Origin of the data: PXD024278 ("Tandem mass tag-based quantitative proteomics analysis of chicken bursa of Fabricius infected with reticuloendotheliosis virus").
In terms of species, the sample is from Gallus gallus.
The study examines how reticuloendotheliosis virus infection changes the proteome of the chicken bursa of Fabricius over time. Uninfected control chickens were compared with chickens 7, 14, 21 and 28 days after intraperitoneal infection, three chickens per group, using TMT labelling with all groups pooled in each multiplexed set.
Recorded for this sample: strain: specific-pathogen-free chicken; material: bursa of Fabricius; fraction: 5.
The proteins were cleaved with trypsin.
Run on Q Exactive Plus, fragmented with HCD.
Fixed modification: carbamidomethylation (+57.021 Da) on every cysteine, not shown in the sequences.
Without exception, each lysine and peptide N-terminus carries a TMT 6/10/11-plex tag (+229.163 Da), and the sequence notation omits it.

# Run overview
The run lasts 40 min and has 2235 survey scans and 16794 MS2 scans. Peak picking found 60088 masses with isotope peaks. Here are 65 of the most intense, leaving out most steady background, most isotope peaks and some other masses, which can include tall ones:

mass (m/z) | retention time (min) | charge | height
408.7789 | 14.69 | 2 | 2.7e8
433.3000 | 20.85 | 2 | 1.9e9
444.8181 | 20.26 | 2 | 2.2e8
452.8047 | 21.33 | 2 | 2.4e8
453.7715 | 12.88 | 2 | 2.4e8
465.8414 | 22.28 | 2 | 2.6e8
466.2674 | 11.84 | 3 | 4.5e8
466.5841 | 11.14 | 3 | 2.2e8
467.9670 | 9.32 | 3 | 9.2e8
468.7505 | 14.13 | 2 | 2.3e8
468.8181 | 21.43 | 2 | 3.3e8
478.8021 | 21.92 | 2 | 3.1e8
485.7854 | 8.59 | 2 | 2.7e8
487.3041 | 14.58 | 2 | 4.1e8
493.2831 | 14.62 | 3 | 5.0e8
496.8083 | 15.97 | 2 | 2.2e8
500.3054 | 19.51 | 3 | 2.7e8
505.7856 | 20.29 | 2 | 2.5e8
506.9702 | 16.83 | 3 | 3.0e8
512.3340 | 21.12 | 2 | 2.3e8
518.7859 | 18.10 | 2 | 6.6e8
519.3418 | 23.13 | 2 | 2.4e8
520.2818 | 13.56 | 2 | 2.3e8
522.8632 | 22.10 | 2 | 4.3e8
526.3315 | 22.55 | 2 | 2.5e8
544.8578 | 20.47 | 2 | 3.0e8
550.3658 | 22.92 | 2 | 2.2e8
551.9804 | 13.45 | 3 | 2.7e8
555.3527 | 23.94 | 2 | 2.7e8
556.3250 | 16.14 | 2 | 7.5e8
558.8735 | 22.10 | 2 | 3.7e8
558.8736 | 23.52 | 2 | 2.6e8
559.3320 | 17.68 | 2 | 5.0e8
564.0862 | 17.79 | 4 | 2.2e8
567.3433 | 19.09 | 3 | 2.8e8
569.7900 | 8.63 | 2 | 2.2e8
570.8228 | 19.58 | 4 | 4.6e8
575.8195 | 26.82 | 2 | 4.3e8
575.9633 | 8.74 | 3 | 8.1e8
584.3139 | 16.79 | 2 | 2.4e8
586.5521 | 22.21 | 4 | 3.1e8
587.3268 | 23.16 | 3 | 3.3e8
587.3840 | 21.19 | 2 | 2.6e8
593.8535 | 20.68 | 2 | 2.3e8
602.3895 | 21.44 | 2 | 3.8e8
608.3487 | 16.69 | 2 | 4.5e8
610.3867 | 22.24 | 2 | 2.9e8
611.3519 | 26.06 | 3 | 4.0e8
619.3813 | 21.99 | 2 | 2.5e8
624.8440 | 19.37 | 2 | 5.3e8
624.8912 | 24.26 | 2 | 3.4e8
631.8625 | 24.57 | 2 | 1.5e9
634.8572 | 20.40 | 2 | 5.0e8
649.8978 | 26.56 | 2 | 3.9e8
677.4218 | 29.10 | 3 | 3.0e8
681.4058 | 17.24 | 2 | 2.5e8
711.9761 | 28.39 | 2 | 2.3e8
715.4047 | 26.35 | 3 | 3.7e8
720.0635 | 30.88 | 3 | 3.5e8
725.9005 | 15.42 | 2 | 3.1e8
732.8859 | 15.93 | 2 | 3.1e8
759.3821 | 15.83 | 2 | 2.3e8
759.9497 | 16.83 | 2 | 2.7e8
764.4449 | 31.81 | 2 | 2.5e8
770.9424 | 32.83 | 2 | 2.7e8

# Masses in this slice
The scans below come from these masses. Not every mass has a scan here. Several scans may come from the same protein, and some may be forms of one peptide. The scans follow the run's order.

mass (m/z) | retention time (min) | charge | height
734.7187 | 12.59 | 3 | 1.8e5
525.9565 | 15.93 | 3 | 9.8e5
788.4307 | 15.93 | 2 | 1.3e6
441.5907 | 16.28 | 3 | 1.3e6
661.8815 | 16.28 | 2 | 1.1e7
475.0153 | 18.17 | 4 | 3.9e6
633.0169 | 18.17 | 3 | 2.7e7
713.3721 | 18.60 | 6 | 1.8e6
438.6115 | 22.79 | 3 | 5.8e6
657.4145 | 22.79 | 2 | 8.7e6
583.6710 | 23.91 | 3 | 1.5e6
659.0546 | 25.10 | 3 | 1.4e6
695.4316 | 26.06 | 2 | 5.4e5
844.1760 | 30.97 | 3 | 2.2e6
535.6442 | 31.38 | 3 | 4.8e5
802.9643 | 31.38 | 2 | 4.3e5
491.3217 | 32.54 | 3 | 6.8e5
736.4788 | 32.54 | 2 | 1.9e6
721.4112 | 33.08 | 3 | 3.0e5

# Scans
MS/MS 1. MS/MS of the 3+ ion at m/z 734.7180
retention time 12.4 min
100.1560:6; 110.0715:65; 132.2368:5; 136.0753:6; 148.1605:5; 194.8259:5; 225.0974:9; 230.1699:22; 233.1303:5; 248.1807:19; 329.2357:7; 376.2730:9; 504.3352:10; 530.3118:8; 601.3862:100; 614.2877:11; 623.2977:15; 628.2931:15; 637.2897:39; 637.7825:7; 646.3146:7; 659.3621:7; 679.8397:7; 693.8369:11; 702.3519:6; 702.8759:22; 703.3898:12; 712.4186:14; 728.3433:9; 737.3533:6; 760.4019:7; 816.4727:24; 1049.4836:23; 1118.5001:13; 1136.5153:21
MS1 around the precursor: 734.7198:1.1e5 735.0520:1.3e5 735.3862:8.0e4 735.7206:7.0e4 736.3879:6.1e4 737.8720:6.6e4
Ion assignments: 376.2730 (y1 +K), 504.3352 (y3 +GA), 601.3862 (y4 +P), 816.4727 (y6 +SQ), 530.3118 (b3 +NSV), 659.3621 (b4 +E), 760.4019 (b5 +T), 1049.4836 (b8 +SSN(deam)), 1136.5153 (b9 +S), 637.2897 (b10^2+ +H), 693.8369 (b11^2+ +L), 737.3533 (b12^2+ +S), 712.4186 (y5-NH3), 1118.5001 (b9-H2O), 628.2931 (b10-H2O^2+), 728.3433 (b12-H2O^2+), 225.0974 (internal SH), 110.0715 (immonium H), 230.1699 (cleaved tag)
Peptide call: NSVETSSN(deam)SHLSQPGAK (fairly confident)
From: Ras-responsive element-binding protein 1 (RREB1, A0A8V0Y8Y7)

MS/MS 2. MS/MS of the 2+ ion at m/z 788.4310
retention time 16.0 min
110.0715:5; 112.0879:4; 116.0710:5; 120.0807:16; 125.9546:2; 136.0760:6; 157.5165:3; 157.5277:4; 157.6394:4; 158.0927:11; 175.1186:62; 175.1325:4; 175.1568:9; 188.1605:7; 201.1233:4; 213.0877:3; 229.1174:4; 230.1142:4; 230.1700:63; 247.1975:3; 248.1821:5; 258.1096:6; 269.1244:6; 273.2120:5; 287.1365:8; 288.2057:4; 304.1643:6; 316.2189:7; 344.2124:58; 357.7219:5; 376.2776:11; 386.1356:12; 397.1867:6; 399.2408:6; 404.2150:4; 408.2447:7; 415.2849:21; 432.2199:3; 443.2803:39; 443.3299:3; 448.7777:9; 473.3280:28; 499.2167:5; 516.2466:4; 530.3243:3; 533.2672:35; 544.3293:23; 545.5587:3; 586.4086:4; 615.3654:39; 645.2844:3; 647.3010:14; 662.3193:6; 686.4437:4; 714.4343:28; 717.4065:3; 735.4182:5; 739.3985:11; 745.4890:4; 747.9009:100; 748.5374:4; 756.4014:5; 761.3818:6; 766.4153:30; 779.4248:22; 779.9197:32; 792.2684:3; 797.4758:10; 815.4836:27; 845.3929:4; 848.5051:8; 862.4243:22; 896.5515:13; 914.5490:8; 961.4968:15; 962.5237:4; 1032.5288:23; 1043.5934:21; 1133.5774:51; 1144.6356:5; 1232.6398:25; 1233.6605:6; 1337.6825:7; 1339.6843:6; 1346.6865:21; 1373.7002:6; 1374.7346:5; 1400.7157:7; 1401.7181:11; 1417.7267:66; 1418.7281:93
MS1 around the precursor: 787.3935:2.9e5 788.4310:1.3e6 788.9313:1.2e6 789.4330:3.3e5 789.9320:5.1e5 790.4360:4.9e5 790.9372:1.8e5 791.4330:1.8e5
Ion assignments: 175.1186 (y1 +R), 304.1643 (y2 +E), 432.2199 (y3 +Q), 533.2672 (y4 +T), 761.3818 (y6 +VE), 862.4243 (y7 +T), 961.4968 (y8 +V), 1032.5288 (y9 +A), 1133.5774 (y10 +T), 1232.6398 (y11 +V), 344.2124 (b1 +N), 443.2803 (b2 +V), 544.3293 (b3 +T), 615.3654 (b4 +A), 714.4343 (b5 +V), 815.4836 (b6 +T), 914.5490 (b7 +V), 1043.5934 (b8 +E), 1144.6356 (b9 +T), 158.0927 (y1-NH3), 287.1365 (y2-NH3), 645.2844 (y5-NH3), 845.3929 (y7-NH3), 797.4758 (b6-H2O), 316.2189 (a1), 415.2849 (a2), 686.4437 (a5), 779.4248 (prec-H2O^2+), 779.9197 (prec-NH3^2+), 201.1233 (internal VT), 229.1174 (internal VE), 230.1142 (internal TQ), 258.1096 (internal QE), 112.0879 (immonium R-NH3), 230.1700 (cleaved tag)
Peptide call: NVTAVTVETQER (confident)
From: A-kinase anchoring protein 12 (AKAP12, A0A8V0XQ88)

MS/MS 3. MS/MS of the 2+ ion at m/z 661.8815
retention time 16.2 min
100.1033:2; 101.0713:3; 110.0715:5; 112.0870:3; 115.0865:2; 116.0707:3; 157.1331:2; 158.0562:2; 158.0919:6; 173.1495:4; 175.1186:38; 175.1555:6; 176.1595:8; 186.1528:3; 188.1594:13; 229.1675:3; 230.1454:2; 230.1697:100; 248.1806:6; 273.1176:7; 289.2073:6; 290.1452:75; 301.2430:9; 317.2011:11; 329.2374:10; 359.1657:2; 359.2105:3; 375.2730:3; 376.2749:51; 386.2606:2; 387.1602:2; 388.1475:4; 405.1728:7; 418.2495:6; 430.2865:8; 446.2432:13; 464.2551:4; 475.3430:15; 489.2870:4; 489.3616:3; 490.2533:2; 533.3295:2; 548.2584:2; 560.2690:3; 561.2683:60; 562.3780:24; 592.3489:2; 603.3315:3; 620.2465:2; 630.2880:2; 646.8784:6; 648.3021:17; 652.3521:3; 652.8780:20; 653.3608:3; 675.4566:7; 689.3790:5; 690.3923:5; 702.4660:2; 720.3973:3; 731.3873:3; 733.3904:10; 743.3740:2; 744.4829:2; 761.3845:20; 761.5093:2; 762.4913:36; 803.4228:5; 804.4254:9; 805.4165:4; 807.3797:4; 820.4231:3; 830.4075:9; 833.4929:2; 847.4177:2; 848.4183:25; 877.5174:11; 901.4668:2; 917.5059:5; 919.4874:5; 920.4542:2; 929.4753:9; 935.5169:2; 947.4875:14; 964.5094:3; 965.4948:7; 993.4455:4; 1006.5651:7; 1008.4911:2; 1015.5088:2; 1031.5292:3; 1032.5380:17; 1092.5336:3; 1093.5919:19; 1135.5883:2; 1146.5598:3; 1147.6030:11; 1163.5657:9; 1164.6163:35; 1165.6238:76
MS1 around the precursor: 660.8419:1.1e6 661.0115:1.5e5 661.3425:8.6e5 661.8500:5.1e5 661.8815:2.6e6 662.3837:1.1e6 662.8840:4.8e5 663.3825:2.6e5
Ion assignments: 376.2749 (y1 +K), 475.3430 (y2 +V), 562.3780 (y3 +S), 675.4566 (y4 +L), 762.4913 (y5 +S), 877.5174 (y6 +D), 1006.5651 (y7 +E), 317.2011 (b1 +S), 446.2432 (b2 +E), 561.2683 (b3 +D), 648.3021 (b4 +S), 761.3845 (b5 +L), 848.4183 (b6 +S), 947.4875 (b7 +V), 744.4829 (y5-H2O), 630.2880 (b4-H2O), 743.3740 (b5-H2O), 830.4075 (b6-H2O), 929.4753 (b7-H2O), 289.2073 (a1), 418.2495 (a2), 733.3904 (a5), 820.4231 (a6), 919.4874 (a7), 652.8780 (prec-H2O^2+), 653.3608 (prec-NH3^2+), 230.1697 (cleaved tag)
Peptide call: SEDSLSVK (confident)
From: A-kinase anchoring protein 12 (AKAP12, A0A8V0XQ88)

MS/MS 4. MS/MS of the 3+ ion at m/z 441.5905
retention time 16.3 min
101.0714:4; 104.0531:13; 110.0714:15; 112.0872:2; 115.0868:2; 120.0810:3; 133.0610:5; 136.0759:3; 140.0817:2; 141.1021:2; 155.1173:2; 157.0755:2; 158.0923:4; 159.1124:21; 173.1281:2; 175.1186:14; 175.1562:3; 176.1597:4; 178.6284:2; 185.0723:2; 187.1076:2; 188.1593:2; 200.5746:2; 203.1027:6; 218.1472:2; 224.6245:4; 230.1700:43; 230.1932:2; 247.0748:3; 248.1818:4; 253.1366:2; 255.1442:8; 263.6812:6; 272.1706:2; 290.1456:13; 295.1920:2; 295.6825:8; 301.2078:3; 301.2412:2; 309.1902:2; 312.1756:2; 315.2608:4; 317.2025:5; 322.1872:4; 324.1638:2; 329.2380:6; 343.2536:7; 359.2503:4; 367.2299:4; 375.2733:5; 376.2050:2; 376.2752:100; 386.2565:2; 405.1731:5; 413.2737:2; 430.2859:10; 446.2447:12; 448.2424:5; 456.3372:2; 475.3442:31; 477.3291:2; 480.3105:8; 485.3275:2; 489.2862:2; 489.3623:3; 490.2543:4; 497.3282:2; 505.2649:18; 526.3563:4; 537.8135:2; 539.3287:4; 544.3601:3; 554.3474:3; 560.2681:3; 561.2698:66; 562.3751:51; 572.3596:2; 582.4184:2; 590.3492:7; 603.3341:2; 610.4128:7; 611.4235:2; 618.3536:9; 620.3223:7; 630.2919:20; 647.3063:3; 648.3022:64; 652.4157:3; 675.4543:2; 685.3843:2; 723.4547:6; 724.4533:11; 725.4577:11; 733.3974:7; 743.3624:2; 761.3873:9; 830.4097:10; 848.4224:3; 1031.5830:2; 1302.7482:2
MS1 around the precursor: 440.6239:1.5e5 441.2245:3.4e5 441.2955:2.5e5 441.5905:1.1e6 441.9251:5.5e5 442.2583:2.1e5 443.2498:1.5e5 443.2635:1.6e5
The same neutral mass as scan 3, in a different charge state and at about the same time. The peaks in common include that scan's b3, b4, b5, b6, y1, y2, y3 and y4.
Ion assignments: 376.2752 (y1 +K), 475.3442 (y2 +V), 562.3751 (y3 +S), 675.4543 (y4 +L), 317.2025 (b1 +S), 446.2447 (b2 +E), 561.2698 (b3 +D), 648.3022 (b4 +S), 761.3873 (b5 +L), 848.4224 (b6 +S), 359.2503 (y1-NH3), 544.3601 (y3-H2O), 630.2919 (b4-H2O), 830.4097 (b6-H2O), 733.3974 (a5), 159.1124 (internal SV-CO), 187.1076 (internal SV), 230.1700 (cleaved tag)
Peptide call: SEDSLSVK (confident)
From: A-kinase anchoring protein 12 (AKAP12, A0A8V0XQ88)

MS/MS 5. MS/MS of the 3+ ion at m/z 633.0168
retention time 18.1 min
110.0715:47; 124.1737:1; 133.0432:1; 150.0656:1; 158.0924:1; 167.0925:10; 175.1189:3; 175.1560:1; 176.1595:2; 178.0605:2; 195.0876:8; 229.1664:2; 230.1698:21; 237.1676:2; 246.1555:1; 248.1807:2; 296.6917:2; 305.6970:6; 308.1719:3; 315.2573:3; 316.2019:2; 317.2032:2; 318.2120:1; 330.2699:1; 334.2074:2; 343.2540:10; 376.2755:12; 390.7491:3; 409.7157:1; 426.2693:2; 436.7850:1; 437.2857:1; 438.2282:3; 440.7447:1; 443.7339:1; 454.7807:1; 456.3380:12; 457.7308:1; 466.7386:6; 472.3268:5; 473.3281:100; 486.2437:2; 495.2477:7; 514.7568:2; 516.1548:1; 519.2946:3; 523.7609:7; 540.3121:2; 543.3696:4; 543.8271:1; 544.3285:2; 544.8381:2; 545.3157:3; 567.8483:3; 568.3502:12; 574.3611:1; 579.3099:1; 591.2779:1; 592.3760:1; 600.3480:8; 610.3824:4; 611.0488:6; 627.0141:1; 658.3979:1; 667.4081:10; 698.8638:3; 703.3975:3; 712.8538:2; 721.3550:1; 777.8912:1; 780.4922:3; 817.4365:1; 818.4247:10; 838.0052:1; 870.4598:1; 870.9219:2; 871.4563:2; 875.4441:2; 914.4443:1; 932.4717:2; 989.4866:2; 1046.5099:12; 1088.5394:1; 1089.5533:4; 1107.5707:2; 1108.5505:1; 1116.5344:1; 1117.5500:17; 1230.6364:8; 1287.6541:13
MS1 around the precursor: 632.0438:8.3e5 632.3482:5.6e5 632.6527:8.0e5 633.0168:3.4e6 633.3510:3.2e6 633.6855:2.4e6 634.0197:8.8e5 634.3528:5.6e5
Ion assignments: 376.2755 (y1 +K), 473.3281 (y2 +P), 237.1676 (y2^2+), 610.3824 (y3 +H), 305.6970 (y3^2+), 667.4081 (y4 +G), 334.2074 (y4^2+), 780.4922 (y5 +L), 390.7491 (y5^2+), 426.2693 (y6^2+ +A), 454.7807 (y7^2+ +G), 540.3121 (y10^2+ +GGG), 721.3550 (y13^2+ +SCD), 777.8912 (y14^2+ +I), 343.2540 (b1 +I), 456.3380 (b2 +I), 543.3696 (b3 +S), 703.3975 (b4 +C), 818.4247 (b5 +D), 875.4441 (b6 +G), 932.4717 (b7 +G), 989.4866 (b8 +G), 1046.5099 (b9 +G), 1117.5500 (b10 +A), 1230.6364 (b11 +L), 1287.6541 (b12 +G), 712.8538 (b13^2+ +H), 592.3760 (y3-H2O), 315.2573 (a1), 1089.5533 (a10), 627.0141 (prec-H2O^3+), 167.0925 (internal GH-CO), 195.0876 (internal GH), 308.1719 (internal LGH), 110.0715 (immonium H), 133.0432 (immonium C(cam)), 230.1698 (cleaved tag)
Peptide call: IISCDGGGGALGHPK (confident)
From: NADH dehydrogenase [ubiquinone] iron-sulfur protein 6, mitochondrial (NDUFS6, A0A8V0XV78)

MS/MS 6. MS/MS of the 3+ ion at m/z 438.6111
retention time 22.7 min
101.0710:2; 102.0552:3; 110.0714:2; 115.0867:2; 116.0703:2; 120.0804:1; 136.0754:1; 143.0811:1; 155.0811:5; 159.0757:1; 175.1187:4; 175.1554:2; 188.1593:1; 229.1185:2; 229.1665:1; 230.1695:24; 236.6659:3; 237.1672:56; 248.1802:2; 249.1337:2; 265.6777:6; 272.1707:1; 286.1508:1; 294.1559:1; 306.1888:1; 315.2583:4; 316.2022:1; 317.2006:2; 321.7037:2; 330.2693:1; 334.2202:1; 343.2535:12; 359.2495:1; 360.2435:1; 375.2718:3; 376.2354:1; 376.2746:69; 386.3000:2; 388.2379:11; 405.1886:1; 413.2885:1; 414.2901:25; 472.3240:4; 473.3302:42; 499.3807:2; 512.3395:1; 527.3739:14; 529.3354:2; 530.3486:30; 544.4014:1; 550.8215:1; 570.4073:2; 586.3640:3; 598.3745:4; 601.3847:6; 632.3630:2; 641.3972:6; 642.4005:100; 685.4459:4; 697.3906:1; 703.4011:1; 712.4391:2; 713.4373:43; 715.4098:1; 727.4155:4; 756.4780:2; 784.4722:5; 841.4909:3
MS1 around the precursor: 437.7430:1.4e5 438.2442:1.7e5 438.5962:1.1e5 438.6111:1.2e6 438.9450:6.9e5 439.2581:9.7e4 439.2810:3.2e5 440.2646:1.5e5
Ion assignments: 376.2746 (y1 +K), 473.3302 (y2 +P), 237.1672 (y2^2+), 530.3486 (y3 +G), 265.6777 (y3^2+), 601.3847 (y4 +A), 343.2535 (b1 +L), 414.2901 (b2 +A), 527.3739 (b3 +L), 642.4005 (b4 +D), 713.4373 (b5 +A), 784.4722 (b6 +A), 841.4909 (b7 +G), 359.2495 (y1-NH3), 512.3395 (y3-H2O), 315.2583 (a1), 499.3807 (a3), 685.4459 (a5), 756.4780 (a6), 115.0867 (internal AA-CO), 143.0811 (internal AA), 155.0811 (internal GP), 229.1185 (internal LD), 230.1695 (cleaved tag)
Peptide call: LALDAAGPK (confident)
From: A-kinase anchoring protein 12 (AKAP12, A0A8V0XQ88)

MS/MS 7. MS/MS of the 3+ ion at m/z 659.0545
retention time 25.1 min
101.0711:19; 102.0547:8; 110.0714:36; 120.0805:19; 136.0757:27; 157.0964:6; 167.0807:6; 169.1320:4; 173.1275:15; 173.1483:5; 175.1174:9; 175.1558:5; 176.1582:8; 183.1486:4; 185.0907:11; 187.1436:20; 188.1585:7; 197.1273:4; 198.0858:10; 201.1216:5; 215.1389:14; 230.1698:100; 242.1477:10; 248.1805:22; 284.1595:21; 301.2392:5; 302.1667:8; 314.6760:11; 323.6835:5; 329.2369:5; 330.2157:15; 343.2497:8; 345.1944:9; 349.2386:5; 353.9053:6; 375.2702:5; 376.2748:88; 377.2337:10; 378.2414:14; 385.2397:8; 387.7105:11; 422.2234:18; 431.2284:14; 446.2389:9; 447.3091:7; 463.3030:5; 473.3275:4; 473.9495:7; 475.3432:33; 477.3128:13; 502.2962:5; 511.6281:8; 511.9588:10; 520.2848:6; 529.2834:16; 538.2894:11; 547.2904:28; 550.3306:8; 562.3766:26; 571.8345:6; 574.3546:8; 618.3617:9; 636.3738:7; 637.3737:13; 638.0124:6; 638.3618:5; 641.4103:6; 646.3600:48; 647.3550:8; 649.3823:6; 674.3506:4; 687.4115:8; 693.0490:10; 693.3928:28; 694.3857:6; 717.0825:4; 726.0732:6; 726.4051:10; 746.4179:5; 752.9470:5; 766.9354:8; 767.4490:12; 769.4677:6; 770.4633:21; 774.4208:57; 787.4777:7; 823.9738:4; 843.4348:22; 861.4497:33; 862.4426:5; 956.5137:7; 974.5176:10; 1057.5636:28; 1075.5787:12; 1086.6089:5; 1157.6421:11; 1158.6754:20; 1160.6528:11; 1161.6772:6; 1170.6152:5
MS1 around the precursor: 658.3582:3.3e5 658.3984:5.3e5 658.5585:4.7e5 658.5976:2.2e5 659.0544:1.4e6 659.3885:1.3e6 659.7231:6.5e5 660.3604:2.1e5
Ion assignments: 376.2748 (y1 +K), 475.3432 (y2 +V), 562.3766 (y3 +S), 330.2157 (y4^2+ +P), 787.4777 (y5 +Q), 345.1944 (b1 +D), 446.2389 (b2 +T), 547.2904 (b3 +T), 646.3600 (b4 +V), 774.4208 (b5 +Q), 861.4497 (b6 +S), 974.5176 (b7 +L), 1075.5787 (b8 +T), 641.4103 (y4-H2O), 769.4677 (y5-H2O), 770.4633 (y5-NH3), 385.2397 (y5-H2O^2+), 529.2834 (b3-H2O), 843.4348 (b6-H2O), 956.5137 (b7-H2O), 1057.5636 (b8-H2O), 618.3617 (a4), 746.4179 (a5), 284.1595 (internal PSV), 101.0711 (immonium Q), 230.1698 (cleaved tag)
Peptide call: DTTVQSLTLQPSVK (confident)
From: von Willebrand factor A domain-containing protein 8 (VWA8, A0A8V0XCZ9)

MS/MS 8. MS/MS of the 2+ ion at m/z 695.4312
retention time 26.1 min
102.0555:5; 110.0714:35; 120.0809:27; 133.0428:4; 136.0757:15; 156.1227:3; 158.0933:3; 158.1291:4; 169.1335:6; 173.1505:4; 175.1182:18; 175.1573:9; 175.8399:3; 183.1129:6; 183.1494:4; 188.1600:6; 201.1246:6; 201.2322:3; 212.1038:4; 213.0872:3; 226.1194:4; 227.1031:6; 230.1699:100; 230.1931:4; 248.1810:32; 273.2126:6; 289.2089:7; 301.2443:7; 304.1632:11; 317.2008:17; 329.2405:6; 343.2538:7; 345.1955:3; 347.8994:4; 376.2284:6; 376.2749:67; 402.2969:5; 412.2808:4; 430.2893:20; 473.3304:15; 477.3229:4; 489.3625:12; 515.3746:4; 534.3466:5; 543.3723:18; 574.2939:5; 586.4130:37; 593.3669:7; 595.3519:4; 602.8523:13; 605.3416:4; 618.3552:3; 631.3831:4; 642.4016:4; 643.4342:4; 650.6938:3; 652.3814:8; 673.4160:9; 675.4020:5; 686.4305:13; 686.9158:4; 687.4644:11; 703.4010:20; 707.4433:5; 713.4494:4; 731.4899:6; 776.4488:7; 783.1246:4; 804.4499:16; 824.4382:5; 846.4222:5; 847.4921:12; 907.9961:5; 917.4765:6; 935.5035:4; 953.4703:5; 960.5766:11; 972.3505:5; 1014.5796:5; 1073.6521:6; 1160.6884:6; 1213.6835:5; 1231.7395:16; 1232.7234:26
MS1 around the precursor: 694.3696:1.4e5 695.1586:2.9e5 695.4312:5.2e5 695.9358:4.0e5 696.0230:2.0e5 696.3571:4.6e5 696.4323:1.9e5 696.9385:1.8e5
Ion assignments: 376.2749 (y1 +K), 489.3625 (y2 +I), 586.4130 (y3 +P), 687.4644 (y4 +T), 847.4921 (y5 +C), 960.5766 (y6 +L), 1073.6521 (y7 +L), 317.2008 (b1 +S), 430.2893 (b2 +L), 543.3723 (b3 +L), 703.4010 (b4 +C), 804.4499 (b5 +T), 1014.5796 (b7 +PI), 412.2808 (b2-H2O), 289.2089 (a1), 402.2969 (a2), 515.3746 (a3), 686.4305 (prec-H2O^2+), 686.9158 (prec-NH3^2+), 133.0428 (immonium C(cam)), 230.1699 (cleaved tag)
Peptide call: SLLCTPIK (confident)
From: Phosphodiesterase (PDE5, S4SCC1)

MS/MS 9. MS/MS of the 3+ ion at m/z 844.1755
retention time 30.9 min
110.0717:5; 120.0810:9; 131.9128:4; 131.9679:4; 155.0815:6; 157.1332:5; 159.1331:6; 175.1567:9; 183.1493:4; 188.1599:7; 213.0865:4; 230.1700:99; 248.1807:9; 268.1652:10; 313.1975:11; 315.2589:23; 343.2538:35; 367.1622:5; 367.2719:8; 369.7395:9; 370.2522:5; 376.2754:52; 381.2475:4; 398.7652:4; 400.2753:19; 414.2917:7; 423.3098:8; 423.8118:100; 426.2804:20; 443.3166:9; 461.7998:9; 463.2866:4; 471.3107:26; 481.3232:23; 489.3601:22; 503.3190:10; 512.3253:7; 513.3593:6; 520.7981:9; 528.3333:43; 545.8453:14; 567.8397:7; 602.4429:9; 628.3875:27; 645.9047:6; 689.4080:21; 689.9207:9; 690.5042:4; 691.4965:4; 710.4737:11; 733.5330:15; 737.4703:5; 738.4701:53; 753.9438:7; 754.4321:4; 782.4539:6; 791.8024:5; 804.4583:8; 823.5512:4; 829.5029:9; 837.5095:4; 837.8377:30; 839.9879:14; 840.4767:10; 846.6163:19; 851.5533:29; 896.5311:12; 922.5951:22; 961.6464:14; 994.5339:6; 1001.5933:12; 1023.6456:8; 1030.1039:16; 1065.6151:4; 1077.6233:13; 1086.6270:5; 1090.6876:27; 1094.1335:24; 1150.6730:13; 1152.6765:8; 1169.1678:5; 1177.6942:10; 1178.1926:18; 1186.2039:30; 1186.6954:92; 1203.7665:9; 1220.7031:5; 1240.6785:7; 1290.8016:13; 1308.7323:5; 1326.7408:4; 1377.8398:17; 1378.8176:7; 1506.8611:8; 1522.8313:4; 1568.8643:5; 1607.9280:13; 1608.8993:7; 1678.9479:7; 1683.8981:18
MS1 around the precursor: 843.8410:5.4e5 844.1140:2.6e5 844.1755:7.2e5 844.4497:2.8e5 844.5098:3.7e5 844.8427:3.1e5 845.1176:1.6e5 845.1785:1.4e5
Ion assignments: 376.2754 (y1 +K), 733.5330 (y2 +K), 367.2719 (y2^2+), 846.6163 (y3 +L), 423.8118 (y3^2+), 961.6464 (y4 +D), 481.3232 (y4^2+), 1090.6876 (y5 +E), 545.8453 (y5^2+), 1203.7665 (y6 +I), 1290.8016 (y7 +S), 645.9047 (y7^2+), 1377.8398 (y8 +S), 689.4080 (y8^2+), 1506.8611 (y9 +E), 753.9438 (y9^2+), 1607.9280 (y10 +T), 804.4583 (y10^2+), 1678.9479 (y11 +A), 839.9879 (y11^2+), 896.5311 (y12^2+ +L), 1001.5933 (y14^2+ +PL), 1030.1039 (y15^2+ +G), 1065.6151 (y16^2+ +A), 1094.1335 (y17^2+ +G), 343.2538 (b1 +L), 400.2753 (b2 +G), 471.3107 (b3 +A), 528.3333 (b4 +G), 738.4701 (b6 +PL), 851.5533 (b7 +L), 922.5951 (b8 +A), 1023.6456 (b9 +T), 1152.6765 (b10 +E), 1326.7408 (b12 +SS), 1568.8643 (b14 +IE), 1683.8981 (b15 +D), 1077.6233 (b17^2+ +LK), 1308.7323 (b12-H2O), 315.2589 (a1), 443.3166 (a3), 710.4737 (a6), 837.8377 (prec-H2O^3+), 155.0815 (internal GP), 268.1652 (internal GPL), 381.2475 (internal GPLL), 230.1700 (cleaved tag)
Peptide call: LGAGPLLATESSIEDLKK selected as M+1 (confident)
From: A-kinase anchoring protein 12 (AKAP12, A0A8V0XQ88)

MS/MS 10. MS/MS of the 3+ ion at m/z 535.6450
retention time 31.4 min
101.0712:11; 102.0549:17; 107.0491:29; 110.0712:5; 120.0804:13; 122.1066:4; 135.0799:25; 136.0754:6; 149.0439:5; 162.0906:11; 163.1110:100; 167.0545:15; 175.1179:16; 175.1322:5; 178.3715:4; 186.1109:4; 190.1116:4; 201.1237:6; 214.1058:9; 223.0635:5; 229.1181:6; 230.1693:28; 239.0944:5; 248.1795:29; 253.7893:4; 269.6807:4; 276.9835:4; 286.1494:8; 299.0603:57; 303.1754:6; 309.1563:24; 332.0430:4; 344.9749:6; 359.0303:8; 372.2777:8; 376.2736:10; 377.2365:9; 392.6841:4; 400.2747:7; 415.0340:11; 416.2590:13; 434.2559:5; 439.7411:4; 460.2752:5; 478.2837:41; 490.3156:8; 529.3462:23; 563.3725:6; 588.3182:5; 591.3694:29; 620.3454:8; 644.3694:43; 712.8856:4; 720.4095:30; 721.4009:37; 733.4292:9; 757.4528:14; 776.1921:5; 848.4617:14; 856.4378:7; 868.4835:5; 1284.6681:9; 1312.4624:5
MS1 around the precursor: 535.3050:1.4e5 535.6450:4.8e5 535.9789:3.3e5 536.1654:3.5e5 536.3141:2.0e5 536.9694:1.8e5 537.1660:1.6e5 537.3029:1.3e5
Ion assignments: 175.1179 (y1 +R), 303.1754 (y2 +Q), 416.2590 (y3 +L), 529.3462 (y4 +L), 644.3694 (y5 +D), 757.4528 (y6 +I), 377.2365 (b1 +F), 478.2837 (b2 +T), 591.3694 (b3 +I), 720.4095 (b4 +E), 848.4617 (b5 +Q), 286.1494 (y2-NH3), 868.4835 (y7-NH3), 434.2559 (y7-H2O^2+), 460.2752 (b2-H2O), 563.3725 (a3), 101.0712 (immonium Q), 102.0549 (immonium E), 120.0804 (immonium F), 230.1693 (cleaved tag)
Peptide call: FTIEQIDLLQR (confident)
From: Homeobox-containing protein 1 (HMBOX1, A0A8V0Y7V0)

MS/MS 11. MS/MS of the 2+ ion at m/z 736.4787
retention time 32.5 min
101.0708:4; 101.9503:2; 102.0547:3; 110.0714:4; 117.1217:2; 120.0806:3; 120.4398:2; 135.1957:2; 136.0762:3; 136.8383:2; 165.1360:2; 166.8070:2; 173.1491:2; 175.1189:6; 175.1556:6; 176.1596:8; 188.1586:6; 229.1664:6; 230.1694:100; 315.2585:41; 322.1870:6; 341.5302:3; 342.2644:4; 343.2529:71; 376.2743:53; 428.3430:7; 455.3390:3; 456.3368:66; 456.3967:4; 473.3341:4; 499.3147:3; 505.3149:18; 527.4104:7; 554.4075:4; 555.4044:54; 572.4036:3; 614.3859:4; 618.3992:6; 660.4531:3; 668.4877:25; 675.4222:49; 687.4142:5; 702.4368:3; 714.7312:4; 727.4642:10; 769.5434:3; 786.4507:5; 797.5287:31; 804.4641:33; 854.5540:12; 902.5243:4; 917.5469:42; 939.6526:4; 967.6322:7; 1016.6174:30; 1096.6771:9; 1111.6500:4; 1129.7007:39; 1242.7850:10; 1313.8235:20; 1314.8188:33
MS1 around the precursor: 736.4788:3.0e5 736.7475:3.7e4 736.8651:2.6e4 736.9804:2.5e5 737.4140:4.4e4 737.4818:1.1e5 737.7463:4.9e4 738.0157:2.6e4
Ion assignments: 376.2743 (y1 +K), 505.3149 (y2 +E), 618.3992 (y3 +L), 675.4222 (y4 +G), 804.4641 (y5 +E), 917.5469 (y6 +L), 1016.6174 (y7 +V), 1129.7007 (y8 +L), 343.2529 (b1 +I), 456.3368 (b2 +L), 555.4044 (b3 +V), 668.4877 (b4 +L), 797.5287 (b5 +E), 854.5540 (b6 +G), 967.6322 (b7 +L), 1096.6771 (b8 +E), 786.4507 (y5-H2O), 315.2585 (a1), 428.3430 (a2), 527.4104 (a3), 727.4642 (prec-H2O^2+), 102.0547 (immonium E), 230.1694 (cleaved tag)
Peptide call: ILVLEGLEK (confident)
From: von Willebrand factor A domain-containing protein 8 (VWA8, A0A8V0XCZ9)

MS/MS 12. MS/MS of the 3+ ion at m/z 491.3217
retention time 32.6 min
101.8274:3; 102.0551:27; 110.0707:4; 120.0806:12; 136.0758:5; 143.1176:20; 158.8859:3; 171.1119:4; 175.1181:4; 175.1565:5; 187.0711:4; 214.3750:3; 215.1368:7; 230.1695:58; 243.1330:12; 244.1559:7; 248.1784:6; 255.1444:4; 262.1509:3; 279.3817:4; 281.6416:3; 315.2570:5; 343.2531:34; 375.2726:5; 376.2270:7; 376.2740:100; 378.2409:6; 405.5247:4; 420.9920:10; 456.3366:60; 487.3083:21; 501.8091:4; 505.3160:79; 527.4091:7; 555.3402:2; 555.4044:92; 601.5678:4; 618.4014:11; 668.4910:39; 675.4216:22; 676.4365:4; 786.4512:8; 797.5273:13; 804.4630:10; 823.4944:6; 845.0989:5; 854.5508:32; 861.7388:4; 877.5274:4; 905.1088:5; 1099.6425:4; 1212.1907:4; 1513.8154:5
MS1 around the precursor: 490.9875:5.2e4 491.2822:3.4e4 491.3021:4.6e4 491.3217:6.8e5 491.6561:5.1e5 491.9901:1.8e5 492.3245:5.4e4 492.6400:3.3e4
The same neutral mass as scan 11, at another charge and at about the same time. Recurring here: that scan's b4, b5, b6, y1, y2, y3, y4 and y5.
Ion assignments: 376.2740 (y1 +K), 505.3160 (y2 +E), 618.4014 (y3 +L), 675.4216 (y4 +G), 804.4630 (y5 +E), 343.2531 (b1 +I), 456.3366 (b2 +L), 555.4044 (b3 +V), 668.4910 (b4 +L), 797.5273 (b5 +E), 854.5508 (b6 +G), 487.3083 (y2-H2O), 244.1559 (y2-H2O^2+), 786.4512 (y5-H2O), 315.2570 (a1), 527.4091 (a3), 143.1176 (internal GL-CO), 171.1119 (internal GL), 187.0711 (internal EG), 215.1368 (internal LE-CO), 243.1330 (internal LE), 102.0551 (immonium E), 230.1695 (cleaved tag)
Peptide call: ILVLEGLEK (confident)
From: von Willebrand factor A domain-containing protein 8 (VWA8, A0A8V0XCZ9)

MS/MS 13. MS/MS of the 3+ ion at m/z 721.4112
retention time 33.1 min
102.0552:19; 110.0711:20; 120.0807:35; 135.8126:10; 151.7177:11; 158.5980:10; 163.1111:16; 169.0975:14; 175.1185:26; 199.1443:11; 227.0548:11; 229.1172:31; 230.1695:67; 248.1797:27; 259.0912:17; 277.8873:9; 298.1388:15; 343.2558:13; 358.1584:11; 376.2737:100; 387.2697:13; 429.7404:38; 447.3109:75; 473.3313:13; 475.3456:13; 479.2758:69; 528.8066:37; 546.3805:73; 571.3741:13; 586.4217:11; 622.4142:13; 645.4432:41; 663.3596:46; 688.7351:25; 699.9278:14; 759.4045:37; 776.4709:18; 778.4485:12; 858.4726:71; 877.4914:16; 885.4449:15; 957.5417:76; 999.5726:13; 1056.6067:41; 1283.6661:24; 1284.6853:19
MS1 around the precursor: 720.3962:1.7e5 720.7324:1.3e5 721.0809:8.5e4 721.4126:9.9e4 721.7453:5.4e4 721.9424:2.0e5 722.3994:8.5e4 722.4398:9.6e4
Ion assignments: 376.2737 (y1 +K), 447.3109 (y2 +A), 546.3805 (y3 +V), 645.4432 (y4 +V), 759.4045 (b5), 858.4726 (b6 +V), 957.5417 (b7 +V), 1056.6067 (b8 +V), 358.1584 (internal VEE), 102.0552 (immonium E), 230.1695 (cleaved tag)
Peptide call: ALESEVVVEEAMVVAK selected as M+1 (confident)
From: A-kinase anchoring protein 12 (AKAP12, A0A8V0XQ88)

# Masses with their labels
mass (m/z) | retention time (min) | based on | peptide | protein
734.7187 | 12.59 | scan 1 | NSVETSSN(deam)SHLSQPGAK | RREB1
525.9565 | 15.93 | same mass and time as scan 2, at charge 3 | NVTAVTVETQER | AKAP12
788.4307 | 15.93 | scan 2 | NVTAVTVETQER | AKAP12
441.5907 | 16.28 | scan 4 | SEDSLSVK | AKAP12
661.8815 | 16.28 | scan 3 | SEDSLSVK | AKAP12
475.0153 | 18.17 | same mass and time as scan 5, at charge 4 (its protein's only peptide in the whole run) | IISCDGGGGALGHPK | NDUFS6 (rests on one peptide)
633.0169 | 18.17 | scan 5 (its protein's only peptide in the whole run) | IISCDGGGGALGHPK | NDUFS6 (rests on one peptide)
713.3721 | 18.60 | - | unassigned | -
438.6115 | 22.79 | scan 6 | LALDAAGPK | AKAP12
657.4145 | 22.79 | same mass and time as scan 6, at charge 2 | LALDAAGPK | AKAP12
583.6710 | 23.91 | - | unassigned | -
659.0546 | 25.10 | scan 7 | DTTVQSLTLQPSVK | VWA8
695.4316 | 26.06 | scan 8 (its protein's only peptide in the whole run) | SLLCTPIK | PDE5 (rests on one peptide)
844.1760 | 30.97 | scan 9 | LGAGPLLATESSIEDLKK selected as M+1 | AKAP12
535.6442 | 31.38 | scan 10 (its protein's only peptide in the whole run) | FTIEQIDLLQR | HMBOX1 (rests on one peptide)
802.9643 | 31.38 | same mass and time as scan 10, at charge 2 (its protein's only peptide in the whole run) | FTIEQIDLLQR | HMBOX1 (rests on one peptide)
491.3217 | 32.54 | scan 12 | ILVLEGLEK | VWA8
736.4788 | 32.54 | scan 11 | ILVLEGLEK | VWA8
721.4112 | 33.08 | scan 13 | ALESEVVVEEAMVVAK selected as M+1 | AKAP12

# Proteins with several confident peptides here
- Scans 2, 3, 4, 6, 9 and 13: 5 peptides of A-kinase anchoring protein 12 (AKAP12, A0A8V0XQ88). These scans cover residues 318-329, 458-475, 537-545, 995-1002 and 1055-1070 of its 1995 residues.
- Scans 7, 11 and 12: 2 peptides of von Willebrand factor A domain-containing protein 8 (VWA8, A0A8V0XCZ9). These scans cover residues 166-174 and 804-817 of its 1905 residues.